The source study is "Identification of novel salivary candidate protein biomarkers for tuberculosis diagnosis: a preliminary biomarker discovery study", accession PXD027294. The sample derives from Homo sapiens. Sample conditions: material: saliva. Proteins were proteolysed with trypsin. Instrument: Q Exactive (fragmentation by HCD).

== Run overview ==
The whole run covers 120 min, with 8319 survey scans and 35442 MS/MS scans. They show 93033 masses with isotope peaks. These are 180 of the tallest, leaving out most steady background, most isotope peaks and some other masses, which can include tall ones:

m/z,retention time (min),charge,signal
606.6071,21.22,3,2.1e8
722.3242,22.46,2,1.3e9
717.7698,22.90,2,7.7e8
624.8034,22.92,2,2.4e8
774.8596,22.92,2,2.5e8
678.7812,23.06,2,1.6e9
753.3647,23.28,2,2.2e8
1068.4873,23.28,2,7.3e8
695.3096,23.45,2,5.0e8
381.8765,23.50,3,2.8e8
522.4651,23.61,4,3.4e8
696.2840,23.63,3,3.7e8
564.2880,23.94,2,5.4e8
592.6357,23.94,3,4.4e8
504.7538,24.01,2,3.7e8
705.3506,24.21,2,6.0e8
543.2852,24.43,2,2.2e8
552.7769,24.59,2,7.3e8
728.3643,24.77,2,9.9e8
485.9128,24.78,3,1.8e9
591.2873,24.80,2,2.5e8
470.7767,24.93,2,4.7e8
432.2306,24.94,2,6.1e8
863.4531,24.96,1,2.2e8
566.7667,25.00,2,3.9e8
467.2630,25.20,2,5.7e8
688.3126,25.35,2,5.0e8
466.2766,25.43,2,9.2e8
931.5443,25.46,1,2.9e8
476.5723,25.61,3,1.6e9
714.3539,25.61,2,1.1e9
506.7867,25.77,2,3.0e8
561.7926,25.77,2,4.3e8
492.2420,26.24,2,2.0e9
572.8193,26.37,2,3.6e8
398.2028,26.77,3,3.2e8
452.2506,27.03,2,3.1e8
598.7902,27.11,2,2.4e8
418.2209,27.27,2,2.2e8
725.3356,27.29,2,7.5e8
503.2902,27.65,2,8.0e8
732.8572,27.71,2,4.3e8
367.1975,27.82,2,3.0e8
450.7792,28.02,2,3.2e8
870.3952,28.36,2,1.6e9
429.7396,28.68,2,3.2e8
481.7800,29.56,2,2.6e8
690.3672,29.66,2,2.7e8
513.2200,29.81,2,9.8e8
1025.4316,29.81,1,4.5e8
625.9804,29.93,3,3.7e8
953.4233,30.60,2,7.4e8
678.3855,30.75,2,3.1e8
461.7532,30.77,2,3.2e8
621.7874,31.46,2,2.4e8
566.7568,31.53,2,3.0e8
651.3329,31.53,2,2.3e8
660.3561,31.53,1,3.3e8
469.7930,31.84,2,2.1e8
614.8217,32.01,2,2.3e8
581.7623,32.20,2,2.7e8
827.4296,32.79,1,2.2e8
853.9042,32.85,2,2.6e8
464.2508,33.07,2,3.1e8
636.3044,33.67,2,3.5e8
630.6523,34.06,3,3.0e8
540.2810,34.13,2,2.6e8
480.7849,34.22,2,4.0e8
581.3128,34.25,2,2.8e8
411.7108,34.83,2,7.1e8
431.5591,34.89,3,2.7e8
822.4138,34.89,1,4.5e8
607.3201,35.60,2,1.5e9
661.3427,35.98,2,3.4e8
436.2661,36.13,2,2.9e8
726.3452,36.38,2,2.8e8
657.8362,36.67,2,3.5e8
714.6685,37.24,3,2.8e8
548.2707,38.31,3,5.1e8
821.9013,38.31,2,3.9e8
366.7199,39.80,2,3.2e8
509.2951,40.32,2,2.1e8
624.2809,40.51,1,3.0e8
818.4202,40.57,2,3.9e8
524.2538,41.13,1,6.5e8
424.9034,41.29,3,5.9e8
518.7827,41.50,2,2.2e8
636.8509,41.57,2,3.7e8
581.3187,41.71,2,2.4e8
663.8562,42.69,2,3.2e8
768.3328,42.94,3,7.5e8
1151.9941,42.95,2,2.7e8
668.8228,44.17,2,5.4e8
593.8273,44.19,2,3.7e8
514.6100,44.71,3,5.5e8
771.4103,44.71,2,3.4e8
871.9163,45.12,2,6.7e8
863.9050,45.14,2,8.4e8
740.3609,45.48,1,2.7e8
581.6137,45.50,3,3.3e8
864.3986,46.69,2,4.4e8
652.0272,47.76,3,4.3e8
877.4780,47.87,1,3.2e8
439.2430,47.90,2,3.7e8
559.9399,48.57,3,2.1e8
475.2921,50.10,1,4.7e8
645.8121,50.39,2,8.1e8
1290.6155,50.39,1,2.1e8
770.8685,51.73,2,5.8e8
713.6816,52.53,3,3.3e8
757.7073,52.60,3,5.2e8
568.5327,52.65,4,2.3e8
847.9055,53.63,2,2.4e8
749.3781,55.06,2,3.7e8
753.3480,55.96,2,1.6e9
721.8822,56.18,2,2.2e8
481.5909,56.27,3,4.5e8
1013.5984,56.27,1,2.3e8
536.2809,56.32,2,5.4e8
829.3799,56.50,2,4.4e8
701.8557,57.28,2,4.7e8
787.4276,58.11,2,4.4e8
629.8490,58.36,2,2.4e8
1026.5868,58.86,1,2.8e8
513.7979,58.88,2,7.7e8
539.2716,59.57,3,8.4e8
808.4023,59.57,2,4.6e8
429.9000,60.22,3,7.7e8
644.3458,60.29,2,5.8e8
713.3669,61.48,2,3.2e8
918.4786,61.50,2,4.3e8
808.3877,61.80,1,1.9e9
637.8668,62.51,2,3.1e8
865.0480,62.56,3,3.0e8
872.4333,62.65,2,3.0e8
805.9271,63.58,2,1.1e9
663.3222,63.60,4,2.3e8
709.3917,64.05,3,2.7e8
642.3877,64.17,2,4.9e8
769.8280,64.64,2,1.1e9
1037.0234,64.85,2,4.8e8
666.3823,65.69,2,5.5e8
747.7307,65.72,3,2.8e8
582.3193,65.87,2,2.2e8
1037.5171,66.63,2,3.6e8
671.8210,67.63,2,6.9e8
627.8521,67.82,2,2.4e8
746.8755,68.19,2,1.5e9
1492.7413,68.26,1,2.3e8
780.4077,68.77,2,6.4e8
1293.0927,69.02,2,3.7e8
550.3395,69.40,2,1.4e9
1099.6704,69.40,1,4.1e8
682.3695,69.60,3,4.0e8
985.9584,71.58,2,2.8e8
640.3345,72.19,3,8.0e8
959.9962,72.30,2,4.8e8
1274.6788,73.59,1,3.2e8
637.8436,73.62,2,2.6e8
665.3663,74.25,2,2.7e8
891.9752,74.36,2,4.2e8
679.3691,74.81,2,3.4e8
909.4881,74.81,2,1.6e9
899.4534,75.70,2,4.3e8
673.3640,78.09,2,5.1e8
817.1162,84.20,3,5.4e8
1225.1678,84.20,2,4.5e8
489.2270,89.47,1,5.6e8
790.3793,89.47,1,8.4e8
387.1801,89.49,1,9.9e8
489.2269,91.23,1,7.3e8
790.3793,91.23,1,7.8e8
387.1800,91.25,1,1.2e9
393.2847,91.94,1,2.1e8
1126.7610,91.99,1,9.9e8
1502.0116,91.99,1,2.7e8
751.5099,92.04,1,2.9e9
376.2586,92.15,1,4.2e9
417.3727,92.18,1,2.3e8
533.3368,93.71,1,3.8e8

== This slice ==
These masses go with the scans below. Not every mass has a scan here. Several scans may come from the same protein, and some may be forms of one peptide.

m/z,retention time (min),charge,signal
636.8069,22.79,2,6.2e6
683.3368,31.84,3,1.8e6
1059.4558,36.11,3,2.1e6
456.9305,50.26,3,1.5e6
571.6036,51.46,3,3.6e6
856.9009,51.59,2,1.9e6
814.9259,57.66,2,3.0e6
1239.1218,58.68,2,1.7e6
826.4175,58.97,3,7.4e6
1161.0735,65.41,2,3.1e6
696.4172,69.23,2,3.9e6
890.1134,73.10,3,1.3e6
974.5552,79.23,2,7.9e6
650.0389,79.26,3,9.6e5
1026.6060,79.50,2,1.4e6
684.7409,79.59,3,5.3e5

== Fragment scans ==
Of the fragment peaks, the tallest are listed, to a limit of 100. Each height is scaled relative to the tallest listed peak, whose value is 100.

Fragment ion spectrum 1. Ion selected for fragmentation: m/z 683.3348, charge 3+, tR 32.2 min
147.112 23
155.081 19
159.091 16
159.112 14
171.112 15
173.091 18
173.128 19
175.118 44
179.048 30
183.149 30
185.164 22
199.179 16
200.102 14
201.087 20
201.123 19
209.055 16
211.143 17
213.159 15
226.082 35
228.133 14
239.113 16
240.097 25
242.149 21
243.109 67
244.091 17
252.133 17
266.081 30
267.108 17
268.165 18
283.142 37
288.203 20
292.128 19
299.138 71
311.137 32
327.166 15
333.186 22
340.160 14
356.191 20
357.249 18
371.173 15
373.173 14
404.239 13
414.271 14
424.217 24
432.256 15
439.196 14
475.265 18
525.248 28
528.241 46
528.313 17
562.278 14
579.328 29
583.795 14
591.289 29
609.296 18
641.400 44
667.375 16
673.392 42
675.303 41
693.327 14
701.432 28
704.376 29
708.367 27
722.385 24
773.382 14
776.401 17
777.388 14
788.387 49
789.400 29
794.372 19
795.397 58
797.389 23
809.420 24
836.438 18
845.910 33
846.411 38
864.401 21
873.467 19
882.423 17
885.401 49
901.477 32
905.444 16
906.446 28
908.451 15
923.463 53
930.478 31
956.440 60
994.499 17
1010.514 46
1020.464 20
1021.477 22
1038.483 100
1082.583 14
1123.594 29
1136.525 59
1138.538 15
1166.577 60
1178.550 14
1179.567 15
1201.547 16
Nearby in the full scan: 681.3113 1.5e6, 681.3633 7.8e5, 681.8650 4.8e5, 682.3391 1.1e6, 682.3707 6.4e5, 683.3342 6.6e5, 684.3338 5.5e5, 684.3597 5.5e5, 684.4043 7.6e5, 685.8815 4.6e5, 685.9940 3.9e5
Ion assignments: 147.112 y1 +K, 528.241 y4 +HED, 885.401 y8, 956.440 y9 +A, 1166.577 y11 +PL, 583.795 y11^2+, 797.389 y15^2+, 845.910 y16^2+ +P, 609.296 b6, 722.385 b7 +L, 882.423 b8 +C(cam), 373.173 y3-H2O, 788.387 y15-H2O^2+, 239.113 b2-H2O, 240.097 b2-NH3, 340.160 b3-H2O, 591.289 b6-H2O, 704.376 b7-H2O, 864.401 b8-H2O, 242.149 int(LAG), 243.109 int(AGN), 252.133 int(PPG), 268.165 int(PGL), 327.166 int(QTP), 356.191 int(LAGN), 371.173 int(LC(cam)P), 424.217 int(QTPP), 525.248 int(PPGLC(cam)), 846.411 y16^2+ M+1
Ranking:
1) QQTPPGLC(cam)PLAGNSVHEDK (prob. 99%)
Protein: Oligoribonuclease, mitochondrial (REXO2, Q9Y3B8)

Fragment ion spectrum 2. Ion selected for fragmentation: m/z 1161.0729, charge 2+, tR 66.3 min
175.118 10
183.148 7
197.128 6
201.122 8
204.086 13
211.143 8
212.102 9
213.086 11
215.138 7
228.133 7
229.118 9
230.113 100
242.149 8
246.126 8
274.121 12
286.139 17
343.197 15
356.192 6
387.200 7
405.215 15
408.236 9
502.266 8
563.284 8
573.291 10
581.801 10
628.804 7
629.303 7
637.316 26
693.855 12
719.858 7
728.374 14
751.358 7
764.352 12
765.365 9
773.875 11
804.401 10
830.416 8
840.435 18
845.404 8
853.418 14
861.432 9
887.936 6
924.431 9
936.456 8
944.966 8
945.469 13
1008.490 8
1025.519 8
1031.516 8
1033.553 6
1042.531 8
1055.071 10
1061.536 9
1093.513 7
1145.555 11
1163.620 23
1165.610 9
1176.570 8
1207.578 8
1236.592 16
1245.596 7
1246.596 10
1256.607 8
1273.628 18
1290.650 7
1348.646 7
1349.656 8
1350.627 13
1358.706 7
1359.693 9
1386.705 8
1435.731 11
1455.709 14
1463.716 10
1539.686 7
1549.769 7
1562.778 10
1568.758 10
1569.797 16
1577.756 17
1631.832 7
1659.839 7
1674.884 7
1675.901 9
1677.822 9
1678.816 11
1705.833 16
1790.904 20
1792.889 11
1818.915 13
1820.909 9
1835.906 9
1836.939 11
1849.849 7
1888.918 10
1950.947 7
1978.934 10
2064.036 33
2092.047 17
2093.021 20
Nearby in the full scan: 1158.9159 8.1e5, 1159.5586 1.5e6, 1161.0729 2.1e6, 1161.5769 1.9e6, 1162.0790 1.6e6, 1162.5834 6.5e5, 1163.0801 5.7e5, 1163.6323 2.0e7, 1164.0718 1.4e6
Ion assignments: 230.113 y2 +PN, 343.197 y3 +L, 1888.918 y17, 944.966 y17^2+, 2093.021 y19 +GF, 229.118 b2 +LD, 286.139 b3 +G, 840.435 b8, 1236.592 b12, 1350.627 b13 +N, 1463.716 b14 +L, 1577.756 b15 +N, 1705.833 b16 +Q, 853.418 b16^2+, 1818.915 b17 +I, 1978.934 b18 +C(cam), 2092.047 b19 +L, 212.102 y2-H2O, 213.086 y2-NH3, 1677.822 y15-NH3, 887.936 y16-NH3^2+, 936.456 y17-NH3^2+, 201.122 a2, 1435.731 a14, 1549.769 a15, 1790.904 a17, 1950.947 a18, 2064.036 a19, 356.192 int(LNQ), 408.236 int(PPGR), 945.469 y17^2+ M+1, 1678.816 y15-NH3 M+1
Ranking:
1) LDGFPPGRPSPDNLNQIC(cam)LPN (prob. 99%)
Protein: Extracellular matrix protein 1 (ECM1, Q16610)

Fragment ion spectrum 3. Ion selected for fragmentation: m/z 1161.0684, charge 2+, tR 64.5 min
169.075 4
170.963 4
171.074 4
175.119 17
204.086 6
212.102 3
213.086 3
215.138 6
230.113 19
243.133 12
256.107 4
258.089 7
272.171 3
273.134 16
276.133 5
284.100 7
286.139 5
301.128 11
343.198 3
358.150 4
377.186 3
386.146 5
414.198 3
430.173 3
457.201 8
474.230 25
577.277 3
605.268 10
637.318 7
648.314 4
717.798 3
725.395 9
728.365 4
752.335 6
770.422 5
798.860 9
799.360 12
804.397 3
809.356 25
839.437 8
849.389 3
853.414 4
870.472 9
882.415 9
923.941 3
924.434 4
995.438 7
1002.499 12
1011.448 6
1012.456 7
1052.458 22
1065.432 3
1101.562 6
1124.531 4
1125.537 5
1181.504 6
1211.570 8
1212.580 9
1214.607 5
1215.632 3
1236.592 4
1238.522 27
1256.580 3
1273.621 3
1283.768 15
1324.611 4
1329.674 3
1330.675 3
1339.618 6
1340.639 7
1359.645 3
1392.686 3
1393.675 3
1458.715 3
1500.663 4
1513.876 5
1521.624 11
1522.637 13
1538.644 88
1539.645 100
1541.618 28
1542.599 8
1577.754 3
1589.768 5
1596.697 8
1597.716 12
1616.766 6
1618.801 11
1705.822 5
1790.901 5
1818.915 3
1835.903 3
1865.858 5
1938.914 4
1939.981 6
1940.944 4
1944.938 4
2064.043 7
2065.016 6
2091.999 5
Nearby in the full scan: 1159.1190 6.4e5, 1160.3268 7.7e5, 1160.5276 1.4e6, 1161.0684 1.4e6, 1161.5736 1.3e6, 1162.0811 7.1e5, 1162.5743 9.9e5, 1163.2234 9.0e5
Same precursor as scan 2, but 2 min earlier. Shared peaks include scan 2's b3, b12, b15, b16, b16^2+, b17, y2 and y3.
Ion assignments: 230.113 y2 +PN, 343.198 y3 +L, 286.139 b3 +LDG, 1236.592 b12, 1577.754 b15 +NLN, 1705.822 b16 +Q, 853.414 b16^2+, 1818.915 b17 +I, 2091.999 b19 +C(cam)L, 212.102 y2-H2O, 213.086 y2-NH3, 1790.901 a17
Ranking:
1) LDGFPPGRPSPDNLNQIC(cam)LPN (prob. 75%)
Protein: Extracellular matrix protein 1 (ECM1, Q16610), if the peptide is right

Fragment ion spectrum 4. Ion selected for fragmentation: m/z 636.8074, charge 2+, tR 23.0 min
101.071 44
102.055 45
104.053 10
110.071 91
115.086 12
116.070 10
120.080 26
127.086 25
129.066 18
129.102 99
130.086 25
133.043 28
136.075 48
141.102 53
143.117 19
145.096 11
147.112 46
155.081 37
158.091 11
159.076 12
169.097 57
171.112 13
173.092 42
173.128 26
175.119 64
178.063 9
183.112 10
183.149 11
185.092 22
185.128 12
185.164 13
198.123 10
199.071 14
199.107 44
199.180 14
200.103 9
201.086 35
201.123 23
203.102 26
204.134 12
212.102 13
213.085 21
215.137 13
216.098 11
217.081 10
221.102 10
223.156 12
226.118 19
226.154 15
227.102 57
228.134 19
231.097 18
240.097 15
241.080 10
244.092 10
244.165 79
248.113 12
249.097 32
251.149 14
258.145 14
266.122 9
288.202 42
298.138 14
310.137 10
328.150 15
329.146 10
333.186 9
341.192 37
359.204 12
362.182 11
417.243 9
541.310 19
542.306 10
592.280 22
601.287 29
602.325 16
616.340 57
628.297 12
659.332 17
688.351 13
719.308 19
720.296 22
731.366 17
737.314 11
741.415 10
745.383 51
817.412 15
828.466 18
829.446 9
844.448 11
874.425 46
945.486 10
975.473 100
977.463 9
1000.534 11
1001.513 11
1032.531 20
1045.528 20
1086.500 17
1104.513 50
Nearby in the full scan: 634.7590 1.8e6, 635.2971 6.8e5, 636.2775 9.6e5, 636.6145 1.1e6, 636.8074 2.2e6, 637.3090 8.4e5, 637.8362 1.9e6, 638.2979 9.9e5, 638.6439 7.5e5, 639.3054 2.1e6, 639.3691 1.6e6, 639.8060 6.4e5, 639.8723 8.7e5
Ion assignments: 175.119 y1 +R, 288.202 y2 +L, 417.243 y3 +E, 616.340 y6 +GAA, 745.383 y7 +E, 874.425 y8 +E, 975.473 y9 +T, 1104.513 y10 +E, 601.287 y11^2+ +P, 169.097 b2 +AP, 298.138 b3 +E, 158.091 y1-NH3, 541.310 y5-H2O, 1086.500 y10-H2O, 592.280 y11-H2O^2+, 141.102 a2, 628.297 parent-NH3^2+, 200.103 int(GAA), 310.137 int(PET-H2O), 328.150 int(PET), 329.146 int(EGAA), 102.055 imm. E
Ranking:
1) APETEEGAAELR (prob. 99%)
Protein: V-set and immunoglobulin domain-containing protein 10-like (VSIG10L, Q86VR7)

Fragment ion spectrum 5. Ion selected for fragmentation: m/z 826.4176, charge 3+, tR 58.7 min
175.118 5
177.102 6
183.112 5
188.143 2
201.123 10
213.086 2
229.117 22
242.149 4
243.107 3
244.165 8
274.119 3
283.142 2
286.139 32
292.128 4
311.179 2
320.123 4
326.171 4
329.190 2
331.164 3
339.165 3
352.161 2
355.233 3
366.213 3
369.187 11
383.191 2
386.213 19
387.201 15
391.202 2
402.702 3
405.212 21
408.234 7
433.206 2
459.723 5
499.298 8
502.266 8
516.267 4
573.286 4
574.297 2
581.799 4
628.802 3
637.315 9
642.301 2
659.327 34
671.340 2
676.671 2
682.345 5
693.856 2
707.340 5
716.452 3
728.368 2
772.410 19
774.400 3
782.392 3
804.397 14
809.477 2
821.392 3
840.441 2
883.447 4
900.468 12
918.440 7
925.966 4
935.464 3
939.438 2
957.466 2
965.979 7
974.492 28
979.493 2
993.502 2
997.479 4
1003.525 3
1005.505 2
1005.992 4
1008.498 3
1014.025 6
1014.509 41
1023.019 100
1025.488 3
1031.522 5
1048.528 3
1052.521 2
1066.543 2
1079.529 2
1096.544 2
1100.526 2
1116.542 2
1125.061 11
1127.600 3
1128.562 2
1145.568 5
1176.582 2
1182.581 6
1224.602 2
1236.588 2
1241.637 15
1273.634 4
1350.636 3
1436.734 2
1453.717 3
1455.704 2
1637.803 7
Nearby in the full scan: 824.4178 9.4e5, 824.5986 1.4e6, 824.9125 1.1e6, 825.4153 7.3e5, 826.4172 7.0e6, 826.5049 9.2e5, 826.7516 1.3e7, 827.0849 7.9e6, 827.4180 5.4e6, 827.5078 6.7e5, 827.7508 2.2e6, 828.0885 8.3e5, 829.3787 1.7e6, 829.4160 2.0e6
Against scan 2, the neutral mass is about 156.10 Da heavier. The peaks in common include scan 2's b2, b3, b8, b12 and b13. Moved by the same mass, divided by the ion's charge: scan 2's y2 to 386.213 (y3 here), y3 to 499.298 (y4 here), y17^2+ to 1023.019 (y18^2+ here).
Ion assignments: 175.118 y1 +R, 386.213 y3 +PN, 499.298 y4 +L, 659.327 y5 +C(cam), 772.410 y6 +I, 900.468 y7 +Q, 1014.509 y8 +N, 1127.600 y9 +L, 1241.637 y10 +N, 1453.717 y12 +PD, 1637.803 y14 +PS, 925.966 y16^2+ +GR, 974.492 y17^2+ +P, 1023.019 y18^2+ +P, 1096.544 y19^2+ +F, 1125.061 y20^2+ +G, 1182.581 y21^2+ +D, 229.117 b2 +LD, 286.139 b3 +G, 433.206 b4 +F, 840.441 b8, 1236.588 b12, 1350.636 b13 +N, 369.187 y3-NH3, 642.301 y5-NH3, 883.447 y7-NH3, 997.479 y8-NH3, 1224.602 y10-NH3, 965.979 y17-NH3^2+, 1116.542 y20-NH3^2+, 201.123 a2, 405.212 a4, 213.086 int(PD), 242.149 int(QI), 243.107 int(NQ), 274.119 int(IC(cam)), 311.179 int(PGR), 320.123 int(DGF), 387.201 int(IC(cam)L), 408.234 int(PPGR)
Ranking:
1) LDGFPPGRPSPDNLNQIC(cam)LPNR (prob. 99%)
Protein: Extracellular matrix protein 1 (ECM1, Q16610)

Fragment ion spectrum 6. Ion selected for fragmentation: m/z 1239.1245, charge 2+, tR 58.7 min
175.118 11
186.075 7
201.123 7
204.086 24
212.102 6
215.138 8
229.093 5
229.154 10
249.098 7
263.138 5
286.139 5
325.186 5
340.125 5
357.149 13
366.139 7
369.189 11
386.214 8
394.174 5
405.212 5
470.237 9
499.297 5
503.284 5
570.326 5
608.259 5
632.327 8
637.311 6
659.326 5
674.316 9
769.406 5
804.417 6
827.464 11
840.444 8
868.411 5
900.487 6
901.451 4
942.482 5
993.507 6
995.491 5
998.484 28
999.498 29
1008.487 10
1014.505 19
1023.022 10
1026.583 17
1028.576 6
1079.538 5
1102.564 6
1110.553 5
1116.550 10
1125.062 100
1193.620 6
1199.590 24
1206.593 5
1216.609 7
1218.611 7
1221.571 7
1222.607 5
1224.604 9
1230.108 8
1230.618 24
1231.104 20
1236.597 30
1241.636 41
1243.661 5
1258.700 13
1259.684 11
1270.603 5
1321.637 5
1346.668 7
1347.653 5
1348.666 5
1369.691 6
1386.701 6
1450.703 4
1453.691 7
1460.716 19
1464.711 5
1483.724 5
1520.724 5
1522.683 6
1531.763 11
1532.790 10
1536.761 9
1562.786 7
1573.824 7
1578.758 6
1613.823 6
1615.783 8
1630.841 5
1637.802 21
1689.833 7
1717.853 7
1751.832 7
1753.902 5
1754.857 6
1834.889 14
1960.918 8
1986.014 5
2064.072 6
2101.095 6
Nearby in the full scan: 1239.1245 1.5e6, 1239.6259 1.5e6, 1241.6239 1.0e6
Same neutral mass as scan 5, in a different charge state and at about the same time. The peaks in common include that scan's y3, y4, y5, y8, y10, y14, y18^2+ and y20^2+.
Ion assignments: 175.118 y1 +R, 386.214 y3 +PN, 499.297 y4 +L, 659.326 y5 +C(cam), 1014.505 y8 +NQI, 1241.636 y10 +NL, 1637.802 y14, 1023.022 y18^2+, 1125.062 y20^2+ +GF, 286.139 b3 +LDG, 1236.597 b12, 369.189 y3-NH3, 1224.604 y10-NH3, 1116.550 y20-NH3^2+, 901.451 b17-NH3^2+, 1960.918 b18-H2O, 201.123 a2, 1230.108 parent-H2O^2+, 325.186 int(LPN), 470.237 int(NLNQ), 1230.618 parent-H2O^2+ M+1
Ranking:
1) LDGFPPGRPSPDNLNQIC(cam)LPNR (prob. 99%)
Protein: Extracellular matrix protein 1 (ECM1, Q16610)

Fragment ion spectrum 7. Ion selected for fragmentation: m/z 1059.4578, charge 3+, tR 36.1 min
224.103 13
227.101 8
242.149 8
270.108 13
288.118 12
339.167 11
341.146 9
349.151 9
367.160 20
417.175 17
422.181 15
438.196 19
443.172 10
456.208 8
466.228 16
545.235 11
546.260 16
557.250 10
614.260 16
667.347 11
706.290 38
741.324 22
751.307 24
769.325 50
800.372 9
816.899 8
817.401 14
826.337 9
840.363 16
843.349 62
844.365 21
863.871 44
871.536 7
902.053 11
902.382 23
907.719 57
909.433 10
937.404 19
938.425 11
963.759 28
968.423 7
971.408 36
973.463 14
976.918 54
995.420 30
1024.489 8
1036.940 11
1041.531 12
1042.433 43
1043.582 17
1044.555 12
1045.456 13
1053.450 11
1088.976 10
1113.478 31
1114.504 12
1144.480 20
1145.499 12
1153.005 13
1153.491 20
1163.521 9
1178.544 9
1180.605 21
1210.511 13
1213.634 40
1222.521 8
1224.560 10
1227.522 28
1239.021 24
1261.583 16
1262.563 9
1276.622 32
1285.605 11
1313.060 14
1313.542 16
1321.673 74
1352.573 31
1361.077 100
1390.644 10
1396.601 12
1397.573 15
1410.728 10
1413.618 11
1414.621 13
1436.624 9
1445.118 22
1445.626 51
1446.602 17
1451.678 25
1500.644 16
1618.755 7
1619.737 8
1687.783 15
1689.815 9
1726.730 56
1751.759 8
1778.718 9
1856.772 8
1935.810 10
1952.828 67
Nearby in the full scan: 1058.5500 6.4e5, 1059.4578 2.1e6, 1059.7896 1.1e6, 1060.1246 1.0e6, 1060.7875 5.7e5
Ion assignments: 546.260 y4, 706.290 y5 +C(cam), 843.349 y6 +H, 422.181 y6^2+, 971.408 y7 +Q, 1042.433 y8 +A, 1113.478 y9 +A, 557.250 y9^2+, 1227.522 y10 +N, 614.260 y10^2+, 1413.618 y11 +W, 1500.644 y12 +S, 1726.730 y14 +PE, 863.871 y14^2+, 1952.828 y16 +PE, 976.918 y16^2+, 1045.456 y17^2+ +H, 1088.976 y18^2+ +S, 1153.005 y19^2+ +Q, 1210.511 y20^2+ +D, 1239.021 y21^2+ +G, 1361.077 y23^2+ +PF, 1396.601 y24^2+ +A, 1445.118 y25^2+ +P, 288.118 b3 +EGT, 456.208 b5 +PA, 826.337 y6-NH3, 1935.810 y16-NH3, 968.423 y16-NH3^2+, 1036.940 y17-NH3^2+, 1144.480 y19-NH3^2+, 1352.573 y23-NH3^2+, 1436.624 y25-NH3^2+, 270.108 b3-H2O, 367.160 b4-H2O, 438.196 b5-H2O, 1053.450 parent-H2O^3+, 227.101 int(PE), 417.175 int(PFGD), 545.235 int(PFGDQ), 1414.621 y11 M+1, 1445.626 y25^2+ M+1
Ranking:
1) EGTPAPFGDQSHPEPESWNAAQHC(cam)QQDR (prob. 99%)
Protein: Extracellular matrix protein 1 (ECM1, Q16610)

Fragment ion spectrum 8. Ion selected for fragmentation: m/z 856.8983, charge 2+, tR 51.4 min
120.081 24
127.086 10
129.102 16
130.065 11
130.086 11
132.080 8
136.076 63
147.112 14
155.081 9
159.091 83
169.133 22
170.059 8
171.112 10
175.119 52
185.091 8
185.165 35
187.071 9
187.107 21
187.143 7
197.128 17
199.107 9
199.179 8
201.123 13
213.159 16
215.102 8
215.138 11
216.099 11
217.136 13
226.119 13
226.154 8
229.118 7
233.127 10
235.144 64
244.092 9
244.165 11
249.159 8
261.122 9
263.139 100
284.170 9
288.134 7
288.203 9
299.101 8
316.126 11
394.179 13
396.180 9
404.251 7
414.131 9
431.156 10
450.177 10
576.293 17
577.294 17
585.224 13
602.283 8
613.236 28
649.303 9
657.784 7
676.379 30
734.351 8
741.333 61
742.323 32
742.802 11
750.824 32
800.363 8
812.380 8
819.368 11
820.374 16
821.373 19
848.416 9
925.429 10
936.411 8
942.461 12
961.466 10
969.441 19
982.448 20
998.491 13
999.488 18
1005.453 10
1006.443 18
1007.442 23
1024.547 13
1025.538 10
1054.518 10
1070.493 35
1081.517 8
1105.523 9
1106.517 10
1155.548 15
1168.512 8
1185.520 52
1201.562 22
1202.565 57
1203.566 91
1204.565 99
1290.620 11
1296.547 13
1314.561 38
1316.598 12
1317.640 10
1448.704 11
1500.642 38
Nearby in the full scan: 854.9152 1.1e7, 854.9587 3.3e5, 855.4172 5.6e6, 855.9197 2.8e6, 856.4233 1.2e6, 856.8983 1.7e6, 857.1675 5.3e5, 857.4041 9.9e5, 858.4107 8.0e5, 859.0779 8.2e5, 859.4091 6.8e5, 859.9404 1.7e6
Ion assignments: 175.119 y1 +R, 450.177 y3 +C(cam)D, 613.236 y4 +Y, 741.333 y5 +K, 969.441 y7 +LD, 1070.493 y8 +T, 1185.520 y9 +D, 1314.561 y10 +E, 657.784 y10^2+, 1500.642 y11 +W, 750.824 y11^2+, 800.363 y12^2+ +V, 213.159 b2 +LV, 1296.547 y10-H2O, 185.165 a2, 431.156 int(WED), 136.076 imm. Y, 159.091 imm. W
Ranking:
1) LVWEDTLDKYC(cam)DR (prob. 99%)
Protein: a variant or close relative of Extracellular matrix protein 1 (ECM1, Q16610)

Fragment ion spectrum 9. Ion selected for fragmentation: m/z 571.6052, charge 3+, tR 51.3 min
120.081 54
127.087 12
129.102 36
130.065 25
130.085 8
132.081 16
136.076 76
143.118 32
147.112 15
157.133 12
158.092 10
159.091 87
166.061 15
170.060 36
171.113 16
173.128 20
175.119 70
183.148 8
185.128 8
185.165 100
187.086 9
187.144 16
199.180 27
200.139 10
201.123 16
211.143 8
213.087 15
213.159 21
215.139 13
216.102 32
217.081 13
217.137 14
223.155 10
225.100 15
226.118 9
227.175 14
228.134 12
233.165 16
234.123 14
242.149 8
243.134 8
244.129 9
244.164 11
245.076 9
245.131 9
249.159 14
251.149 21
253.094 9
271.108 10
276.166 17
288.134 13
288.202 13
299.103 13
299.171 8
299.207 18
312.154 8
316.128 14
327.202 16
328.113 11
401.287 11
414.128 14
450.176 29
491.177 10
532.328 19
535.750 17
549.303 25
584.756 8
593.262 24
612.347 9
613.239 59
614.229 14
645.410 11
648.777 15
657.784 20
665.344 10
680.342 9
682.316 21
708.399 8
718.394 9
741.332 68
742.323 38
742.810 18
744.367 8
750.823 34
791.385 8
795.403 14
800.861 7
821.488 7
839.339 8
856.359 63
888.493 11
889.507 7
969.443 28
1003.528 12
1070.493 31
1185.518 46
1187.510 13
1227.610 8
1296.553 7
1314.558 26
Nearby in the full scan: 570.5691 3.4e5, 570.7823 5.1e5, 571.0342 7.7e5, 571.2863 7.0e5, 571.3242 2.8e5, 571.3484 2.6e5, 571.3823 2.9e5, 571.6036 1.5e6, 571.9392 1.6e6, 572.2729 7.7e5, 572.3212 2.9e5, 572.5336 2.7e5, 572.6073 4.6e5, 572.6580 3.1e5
Same neutral mass as scan 8, at another charge and at about the same time. The peaks in common include that scan's y4, y5, y7, y8, y9, y10, y10^2+ and y11^2+.
Ion assignments: 175.119 y1 +R, 450.176 y3 +C(cam)D, 613.239 y4 +Y, 741.332 y5 +K, 856.359 y6 +D, 969.443 y7 +L, 1070.493 y8 +T, 535.750 y8^2+, 1185.518 y9 +D, 593.262 y9^2+, 1314.558 y10 +E, 657.784 y10^2+, 750.823 y11^2+ +W, 213.159 b2 +LV, 158.092 y1-NH3, 217.081 y3-NH3^2+, 839.339 y6-NH3, 1296.553 y10-H2O, 648.777 y10-H2O^2+, 185.165 a2, 187.144 int(TL-CO), 215.139 int(TL), 244.129 int(DK), 245.076 int(ED), 288.134 int(WE-CO), 316.128 int(WE), 136.076 imm. Y, 159.091 imm. W
Ranking:
1) LVWEDTLDKYC(cam)DR (prob. 99%)
Protein: a variant or close relative of Extracellular matrix protein 1 (ECM1, Q16610)
Probable co-eluting peptide: AVIHPDYDAASHDQDIMLLR (4+), giving 171.113 b2, 288.202 y2, 401.287 y3, 532.328 y4, 645.410 y5, 888.493 y7, 1003.528 y8, 1227.610 y10

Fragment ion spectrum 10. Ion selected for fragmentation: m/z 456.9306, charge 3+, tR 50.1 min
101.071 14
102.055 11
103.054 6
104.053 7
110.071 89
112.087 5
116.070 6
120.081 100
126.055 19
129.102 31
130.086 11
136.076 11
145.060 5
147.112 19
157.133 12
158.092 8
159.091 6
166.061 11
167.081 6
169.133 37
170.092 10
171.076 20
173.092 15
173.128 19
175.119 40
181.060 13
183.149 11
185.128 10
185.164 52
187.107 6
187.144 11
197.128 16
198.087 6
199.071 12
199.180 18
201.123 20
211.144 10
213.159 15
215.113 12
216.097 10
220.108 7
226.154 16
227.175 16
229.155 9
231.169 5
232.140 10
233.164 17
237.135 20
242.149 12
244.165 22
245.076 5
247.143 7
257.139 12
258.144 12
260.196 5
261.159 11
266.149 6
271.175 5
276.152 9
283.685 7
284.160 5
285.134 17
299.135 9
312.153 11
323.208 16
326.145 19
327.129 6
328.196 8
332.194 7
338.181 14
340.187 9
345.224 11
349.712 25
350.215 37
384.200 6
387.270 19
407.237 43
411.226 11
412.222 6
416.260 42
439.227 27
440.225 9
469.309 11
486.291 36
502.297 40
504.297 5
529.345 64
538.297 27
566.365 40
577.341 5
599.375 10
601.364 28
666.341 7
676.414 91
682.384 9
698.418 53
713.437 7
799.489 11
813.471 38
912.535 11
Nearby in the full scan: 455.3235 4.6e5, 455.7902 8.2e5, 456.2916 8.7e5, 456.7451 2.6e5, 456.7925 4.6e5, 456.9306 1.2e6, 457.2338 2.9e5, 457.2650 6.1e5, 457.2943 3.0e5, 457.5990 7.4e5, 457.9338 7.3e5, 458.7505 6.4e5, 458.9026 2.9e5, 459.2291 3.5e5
Ion assignments: 175.119 y1 +R, 232.140 y2 +G, 345.224 y3 +L, 416.260 y4 +A, 529.345 y5 +I, 676.414 y6 +F, 813.471 y7 +H, 407.237 y7^2+, 912.535 y8 +V, 577.341 y11^2+ +GAI, 216.097 b2 +QS, 158.092 y1-NH3, 215.113 y2-NH3, 328.196 y3-NH3, 198.087 b2-H2O, 199.071 b2-NH3, 326.145 b4-H2O, 327.129 b4-NH3, 439.227 b5-H2O, 538.297 b6-H2O, 338.181 b7-H2O^2+, 101.071 a1, 242.149 int(GAI), 332.194 int(FIA), 350.215 int(IVH), 384.200 int(VHF), 110.071 imm. H, 112.087 imm. R-NH3, 120.081 imm. F
Ranking:
1) QSGAIVHFIALGR (prob. 99%)
Protein: Calcium-activated chloride channel regulator 4 (CLCA4, Q14CN2)

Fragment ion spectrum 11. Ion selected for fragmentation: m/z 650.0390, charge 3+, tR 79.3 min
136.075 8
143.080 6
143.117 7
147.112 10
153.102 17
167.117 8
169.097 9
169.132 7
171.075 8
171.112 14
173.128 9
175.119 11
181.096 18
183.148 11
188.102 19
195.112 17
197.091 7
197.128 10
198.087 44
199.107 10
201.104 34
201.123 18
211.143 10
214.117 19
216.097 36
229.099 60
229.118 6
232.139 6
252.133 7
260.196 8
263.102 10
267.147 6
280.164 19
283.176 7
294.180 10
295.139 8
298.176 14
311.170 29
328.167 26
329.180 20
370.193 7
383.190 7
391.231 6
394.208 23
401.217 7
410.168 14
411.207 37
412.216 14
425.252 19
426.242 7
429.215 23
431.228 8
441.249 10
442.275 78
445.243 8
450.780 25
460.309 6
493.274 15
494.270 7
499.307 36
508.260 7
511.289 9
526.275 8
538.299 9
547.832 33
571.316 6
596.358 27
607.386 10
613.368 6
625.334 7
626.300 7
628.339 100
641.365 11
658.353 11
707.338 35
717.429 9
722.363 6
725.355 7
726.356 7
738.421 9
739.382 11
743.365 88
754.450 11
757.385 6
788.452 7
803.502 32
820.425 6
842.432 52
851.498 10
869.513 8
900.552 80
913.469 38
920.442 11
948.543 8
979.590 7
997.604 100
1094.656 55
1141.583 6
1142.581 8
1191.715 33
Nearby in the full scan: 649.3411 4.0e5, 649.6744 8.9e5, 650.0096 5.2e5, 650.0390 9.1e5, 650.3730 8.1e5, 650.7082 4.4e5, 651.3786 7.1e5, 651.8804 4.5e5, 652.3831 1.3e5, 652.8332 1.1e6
Ion assignments: 147.112 y1 +K, 260.196 y2 +L, 460.309 y4 +SL, 803.502 y7 +PVF, 900.552 y8 +P, 450.780 y8^2+, 997.604 y9 +P, 499.307 y9^2+, 1094.656 y10 +P, 547.832 y10^2+, 1191.715 y11 +P, 596.358 y11^2+, 216.097 b2 +NT, 329.180 b3 +I, 757.385 b7, 979.590 y9-H2O, 198.087 b2-H2O, 311.170 b3-H2O, 739.382 b7-H2O, 188.102 a2, 280.164 int(VTP-H2O), 294.180 int(PPV), 298.176 int(VTP), 328.167 int(PMV), 391.231 int(PPPV), 429.215 int(PMVT), 431.228 int(PVFS), 441.249 int(IPMV), 538.299 int(PPPVF), 625.334 int(PPPVFS), 641.365 int(PPVFSL)
Ranking:
1) NTIPMVTPPPPPVFSLLK (prob. 99%)
Protein: Calcium-activated chloride channel regulator 4 (CLCA4, Q14CN2)
Probable co-eluting peptide: VNPTVFFDIAVDGEPLGR (3+), giving 175.119 y1, 214.117 b2, 232.139 y2, 412.216 b4, 442.275 y4, 511.289 b5, 571.316 y5, 628.339 y6, 658.353 b6, 743.365 y7, 842.432 y8, 913.469 y9, 920.442 b8, 1141.583 y11

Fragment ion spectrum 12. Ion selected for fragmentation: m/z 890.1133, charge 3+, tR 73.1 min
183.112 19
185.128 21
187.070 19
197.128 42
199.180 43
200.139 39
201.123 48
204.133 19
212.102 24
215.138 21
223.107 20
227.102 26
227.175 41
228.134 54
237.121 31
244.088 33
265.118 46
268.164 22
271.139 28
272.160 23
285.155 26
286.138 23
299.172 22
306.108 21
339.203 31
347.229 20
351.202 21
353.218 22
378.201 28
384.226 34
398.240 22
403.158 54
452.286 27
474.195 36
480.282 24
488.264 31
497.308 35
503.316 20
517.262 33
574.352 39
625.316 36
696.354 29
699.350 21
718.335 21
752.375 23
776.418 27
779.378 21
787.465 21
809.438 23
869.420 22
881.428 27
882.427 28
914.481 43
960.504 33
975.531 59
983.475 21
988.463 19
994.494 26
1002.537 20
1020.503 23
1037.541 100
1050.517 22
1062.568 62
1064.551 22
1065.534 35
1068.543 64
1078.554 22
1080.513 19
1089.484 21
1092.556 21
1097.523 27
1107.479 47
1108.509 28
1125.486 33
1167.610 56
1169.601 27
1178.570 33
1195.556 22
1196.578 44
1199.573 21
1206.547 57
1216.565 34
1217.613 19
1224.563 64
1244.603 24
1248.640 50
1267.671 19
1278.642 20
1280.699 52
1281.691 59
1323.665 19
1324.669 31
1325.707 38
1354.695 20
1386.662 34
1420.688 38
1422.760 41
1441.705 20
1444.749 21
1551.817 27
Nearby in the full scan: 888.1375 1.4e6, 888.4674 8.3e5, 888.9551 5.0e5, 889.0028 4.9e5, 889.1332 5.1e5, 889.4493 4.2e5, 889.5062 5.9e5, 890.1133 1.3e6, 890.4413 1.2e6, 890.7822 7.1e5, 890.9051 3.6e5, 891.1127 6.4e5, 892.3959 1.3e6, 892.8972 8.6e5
Ion assignments: 347.229 y3 +SLK, 503.316 y5 +GV, 574.352 y6 +A, 787.465 y8 +NV, 975.531 y10 +GM, 488.264 y10^2+, 1062.568 y11 +S, 1248.640 y12 +W, 1444.749 y14 +PV, 779.378 b7, 1125.486 b11, 1224.563 b12 +V, 1420.688 b14 +PV, 215.138 y4-NH3^2+, 1107.479 b11-H2O, 1206.547 b12-H2O, 1196.578 b24-NH3^2+, 228.134 int(VAG), 285.155 int(NVA)
Ranking:
1) GWVLGEHGDSSVPVWSGMNVAGVSLK (prob. 90%)
Protein: L-lactate dehydrogenase A chain (LDHA, P00338)

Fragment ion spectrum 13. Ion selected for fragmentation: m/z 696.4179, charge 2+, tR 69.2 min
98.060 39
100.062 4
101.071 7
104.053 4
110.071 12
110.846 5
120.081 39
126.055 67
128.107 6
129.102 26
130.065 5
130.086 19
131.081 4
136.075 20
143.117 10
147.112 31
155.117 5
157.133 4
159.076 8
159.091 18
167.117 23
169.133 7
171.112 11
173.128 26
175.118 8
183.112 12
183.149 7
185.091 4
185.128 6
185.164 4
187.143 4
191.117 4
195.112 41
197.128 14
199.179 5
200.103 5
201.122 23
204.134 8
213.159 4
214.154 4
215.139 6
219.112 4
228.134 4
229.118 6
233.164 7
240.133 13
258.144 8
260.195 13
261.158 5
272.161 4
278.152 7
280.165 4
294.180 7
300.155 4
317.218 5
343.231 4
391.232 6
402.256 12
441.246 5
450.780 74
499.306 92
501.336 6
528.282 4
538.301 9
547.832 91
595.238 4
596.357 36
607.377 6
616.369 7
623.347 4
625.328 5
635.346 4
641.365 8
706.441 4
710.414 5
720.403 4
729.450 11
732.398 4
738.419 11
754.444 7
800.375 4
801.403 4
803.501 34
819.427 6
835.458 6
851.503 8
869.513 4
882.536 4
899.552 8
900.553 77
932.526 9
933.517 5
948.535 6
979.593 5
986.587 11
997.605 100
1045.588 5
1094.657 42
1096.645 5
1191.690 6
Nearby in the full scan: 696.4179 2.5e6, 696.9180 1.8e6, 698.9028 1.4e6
Compared with scan 11, this peptide measures about 556.27 Da lighter. The peaks in common include scan 11's y7, y8, y8^2+, y9, y9^2+, y10, y10^2+ and y11^2+.
Ion assignments: 147.112 y1 +K, 260.195 y2 +L, 607.377 y5 +FSL, 706.441 y6 +V, 803.501 y7 +P, 402.256 y7^2+, 900.553 y8 +P, 450.780 y8^2+, 997.605 y9 +P, 499.306 y9^2+, 1094.657 y10 +P, 547.832 y10^2+, 596.357 y11^2+ +P, 201.122 b2 +VT, 932.526 b9, 129.102 y1-H2O, 130.086 y1-NH3, 882.536 y8-H2O, 979.593 y9-H2O, 183.112 b2-H2O, 280.165 b3-H2O, 173.128 a2, 167.117 int(PP-CO), 169.133 int(PV-CO), 195.112 int(PP), 197.128 int(PV), 294.180 int(PPV), 391.232 int(PPPV), 441.246 int(PPVF), 528.282 int(PPVFS), 538.301 int(PPPVF), 625.328 int(PPPVFS), 641.365 int(PPVFSL), 120.081 imm. F
Ranking:
1) VTPPPPPVFSLLK (prob. 99%)
Protein: Calcium-activated chloride channel regulator 4 (CLCA4, Q14CN2)

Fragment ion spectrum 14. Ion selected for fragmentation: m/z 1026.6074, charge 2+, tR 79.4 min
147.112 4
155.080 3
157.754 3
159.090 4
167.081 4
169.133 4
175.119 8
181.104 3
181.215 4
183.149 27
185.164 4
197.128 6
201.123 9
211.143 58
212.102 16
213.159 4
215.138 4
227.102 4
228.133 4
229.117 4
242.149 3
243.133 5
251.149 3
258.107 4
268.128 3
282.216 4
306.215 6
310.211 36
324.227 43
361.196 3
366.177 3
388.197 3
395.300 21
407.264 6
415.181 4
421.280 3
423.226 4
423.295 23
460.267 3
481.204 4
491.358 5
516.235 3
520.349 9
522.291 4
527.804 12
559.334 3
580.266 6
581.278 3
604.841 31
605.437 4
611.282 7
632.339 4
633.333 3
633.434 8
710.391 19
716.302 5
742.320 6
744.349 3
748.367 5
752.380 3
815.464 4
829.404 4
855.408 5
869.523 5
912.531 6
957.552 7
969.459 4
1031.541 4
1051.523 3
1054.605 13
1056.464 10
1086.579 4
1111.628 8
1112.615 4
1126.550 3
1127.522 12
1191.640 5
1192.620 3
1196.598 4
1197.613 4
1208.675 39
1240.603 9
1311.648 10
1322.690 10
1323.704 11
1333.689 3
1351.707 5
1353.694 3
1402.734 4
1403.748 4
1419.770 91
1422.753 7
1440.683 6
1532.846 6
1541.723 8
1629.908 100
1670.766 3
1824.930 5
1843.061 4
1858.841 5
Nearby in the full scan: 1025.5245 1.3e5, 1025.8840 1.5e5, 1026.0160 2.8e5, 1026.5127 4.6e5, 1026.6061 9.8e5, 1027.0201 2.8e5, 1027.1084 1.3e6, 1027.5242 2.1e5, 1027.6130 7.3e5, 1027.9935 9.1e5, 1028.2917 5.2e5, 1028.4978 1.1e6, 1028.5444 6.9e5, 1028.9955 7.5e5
Ion assignments: 175.119 y1 +R, 361.196 y2 +W, 460.267 y3 +V, 559.334 y4 +V, 957.552 y8, 1054.605 y9 +P, 527.804 y9^2+, 1111.628 y10 +G, 1208.675 y11 +P, 604.841 y11^2+, 1419.770 y13 +PN, 710.391 y13^2+, 1532.846 y14 +I, 1629.908 y15 +P, 815.464 y15^2+, 211.143 b2 +LP, 324.227 b3 +L, 423.295 b4 +V, 520.349 b5 +P, 633.434 b6 +I, 1191.640 y11-NH3, 1402.734 y13-NH3, 912.531 y17-H2O^2+, 306.215 b3-H2O, 183.149 a2, 395.300 a4, 605.437 a6, 155.080 int(PG), 169.133 int(VP-CO), 185.164 int(LV-CO), 197.128 int(VP), 201.123 int(SL), 212.102 int(PN), 213.159 int(LV), 310.211 int(PLV), 366.177 int(PNPG), 407.264 int(PLVP), 159.090 imm. W, 1403.748 y13-NH3 M+1
Ranking:
1) LPLVPIPNPGPPTSLVVWR (prob. 99%)
Protein: V-set and immunoglobulin domain-containing protein 10-like (VSIG10L, Q86VR7)

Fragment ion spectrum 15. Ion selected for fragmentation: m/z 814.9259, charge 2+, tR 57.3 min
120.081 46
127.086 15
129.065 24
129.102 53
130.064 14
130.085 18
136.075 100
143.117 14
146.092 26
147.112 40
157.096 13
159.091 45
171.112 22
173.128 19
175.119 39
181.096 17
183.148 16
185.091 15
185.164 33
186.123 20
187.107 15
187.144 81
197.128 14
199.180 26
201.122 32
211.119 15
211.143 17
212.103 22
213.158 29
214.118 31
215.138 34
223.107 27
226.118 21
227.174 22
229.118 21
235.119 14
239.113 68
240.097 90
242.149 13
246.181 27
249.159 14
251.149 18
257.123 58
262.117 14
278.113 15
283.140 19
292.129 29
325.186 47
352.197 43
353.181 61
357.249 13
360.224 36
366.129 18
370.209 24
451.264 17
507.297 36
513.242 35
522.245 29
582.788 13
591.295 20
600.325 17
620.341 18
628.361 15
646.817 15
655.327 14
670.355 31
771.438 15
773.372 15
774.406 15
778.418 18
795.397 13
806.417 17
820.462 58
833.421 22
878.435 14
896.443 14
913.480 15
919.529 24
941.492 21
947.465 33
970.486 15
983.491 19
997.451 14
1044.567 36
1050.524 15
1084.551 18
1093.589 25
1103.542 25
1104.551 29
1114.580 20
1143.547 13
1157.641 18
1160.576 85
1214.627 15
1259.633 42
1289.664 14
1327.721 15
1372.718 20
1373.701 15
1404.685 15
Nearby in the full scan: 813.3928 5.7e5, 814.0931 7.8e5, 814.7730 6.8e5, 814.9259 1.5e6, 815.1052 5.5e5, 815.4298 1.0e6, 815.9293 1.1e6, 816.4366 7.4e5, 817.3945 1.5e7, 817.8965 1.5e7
Ion assignments: 147.112 y1 +K, 246.181 y2 +V, 360.224 y3 +N, 507.297 y4 +F, 670.355 y5 +Y, 833.421 y6 +Y, 947.465 y7 +N, 1103.542 y9 +GV, 1160.576 y10 +G, 1259.633 y11 +V, 1372.718 y12 +I, 257.123 b2 +QQ, 370.209 b3 +I, 129.102 y1-H2O, 130.085 y1-NH3, 1143.547 y10-NH3, 239.113 b2-H2O, 240.097 b2-NH3, 352.197 b3-H2O, 353.181 b3-NH3, 451.264 b4-H2O, 778.418 b8-H2O, 941.492 b9-H2O, 1104.551 b10-H2O, 806.417 parent-NH3^2+, 214.118 int(VGG), 120.081 imm. F, 136.075 imm. Y
Ranking:
1) QQIVGGVNYYFNVK (prob. 99%)
Protein: Cystatin-D (CST5, P28325)

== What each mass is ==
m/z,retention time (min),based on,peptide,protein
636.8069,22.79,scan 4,APETEEGAAELR,VSIG10L
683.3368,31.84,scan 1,QQTPPGLC(cam)PLAGNSVHEDK,REXO2
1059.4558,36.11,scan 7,EGTPAPFGDQSHPEPESWNAAQHC(cam)QQDR,ECM1
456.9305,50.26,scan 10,QSGAIVHFIALGR,CLCA4
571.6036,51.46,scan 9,LVWEDTLDKYC(cam)DR,a variant or close relative of ECM1
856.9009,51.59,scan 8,LVWEDTLDKYC(cam)DR,a variant or close relative of ECM1
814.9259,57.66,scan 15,QQIVGGVNYYFNVK,CST5
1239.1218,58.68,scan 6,LDGFPPGRPSPDNLNQIC(cam)LPNR,ECM1
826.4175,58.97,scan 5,LDGFPPGRPSPDNLNQIC(cam)LPNR,ECM1
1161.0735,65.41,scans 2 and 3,LDGFPPGRPSPDNLNQIC(cam)LPN,ECM1
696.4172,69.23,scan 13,VTPPPPPVFSLLK,CLCA4
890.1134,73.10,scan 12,GWVLGEHGDSSVPVWSGMNVAGVSLK,LDHA
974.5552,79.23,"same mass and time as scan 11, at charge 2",NTIPMVTPPPPPVFSLLK,CLCA4
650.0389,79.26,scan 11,NTIPMVTPPPPPVFSLLK,CLCA4
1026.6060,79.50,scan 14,LPLVPIPNPGPPTSLVVWR,VSIG10L
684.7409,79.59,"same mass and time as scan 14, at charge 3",LPLVPIPNPGPPTSLVVWR,VSIG10L

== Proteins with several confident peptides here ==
- Scans 2, 5, 6, 7, 8 and 9: 4 peptides of Extracellular matrix protein 1 (ECM1, Q16610) or of its close relatives. Scan 3 may belong here too.
- Scans 4 and 14: 2 peptides of V-set and immunoglobulin domain-containing protein 10-like (VSIG10L, Q86VR7). These scans cover residues 209-227 and 310-321 of its 867 residues.
- Scans 10, 11 and 13: 3 peptides of Calcium-activated chloride channel regulator 4 (CLCA4, Q14CN2). These scans cover residues 284-301 and 428-440 of its 919 residues.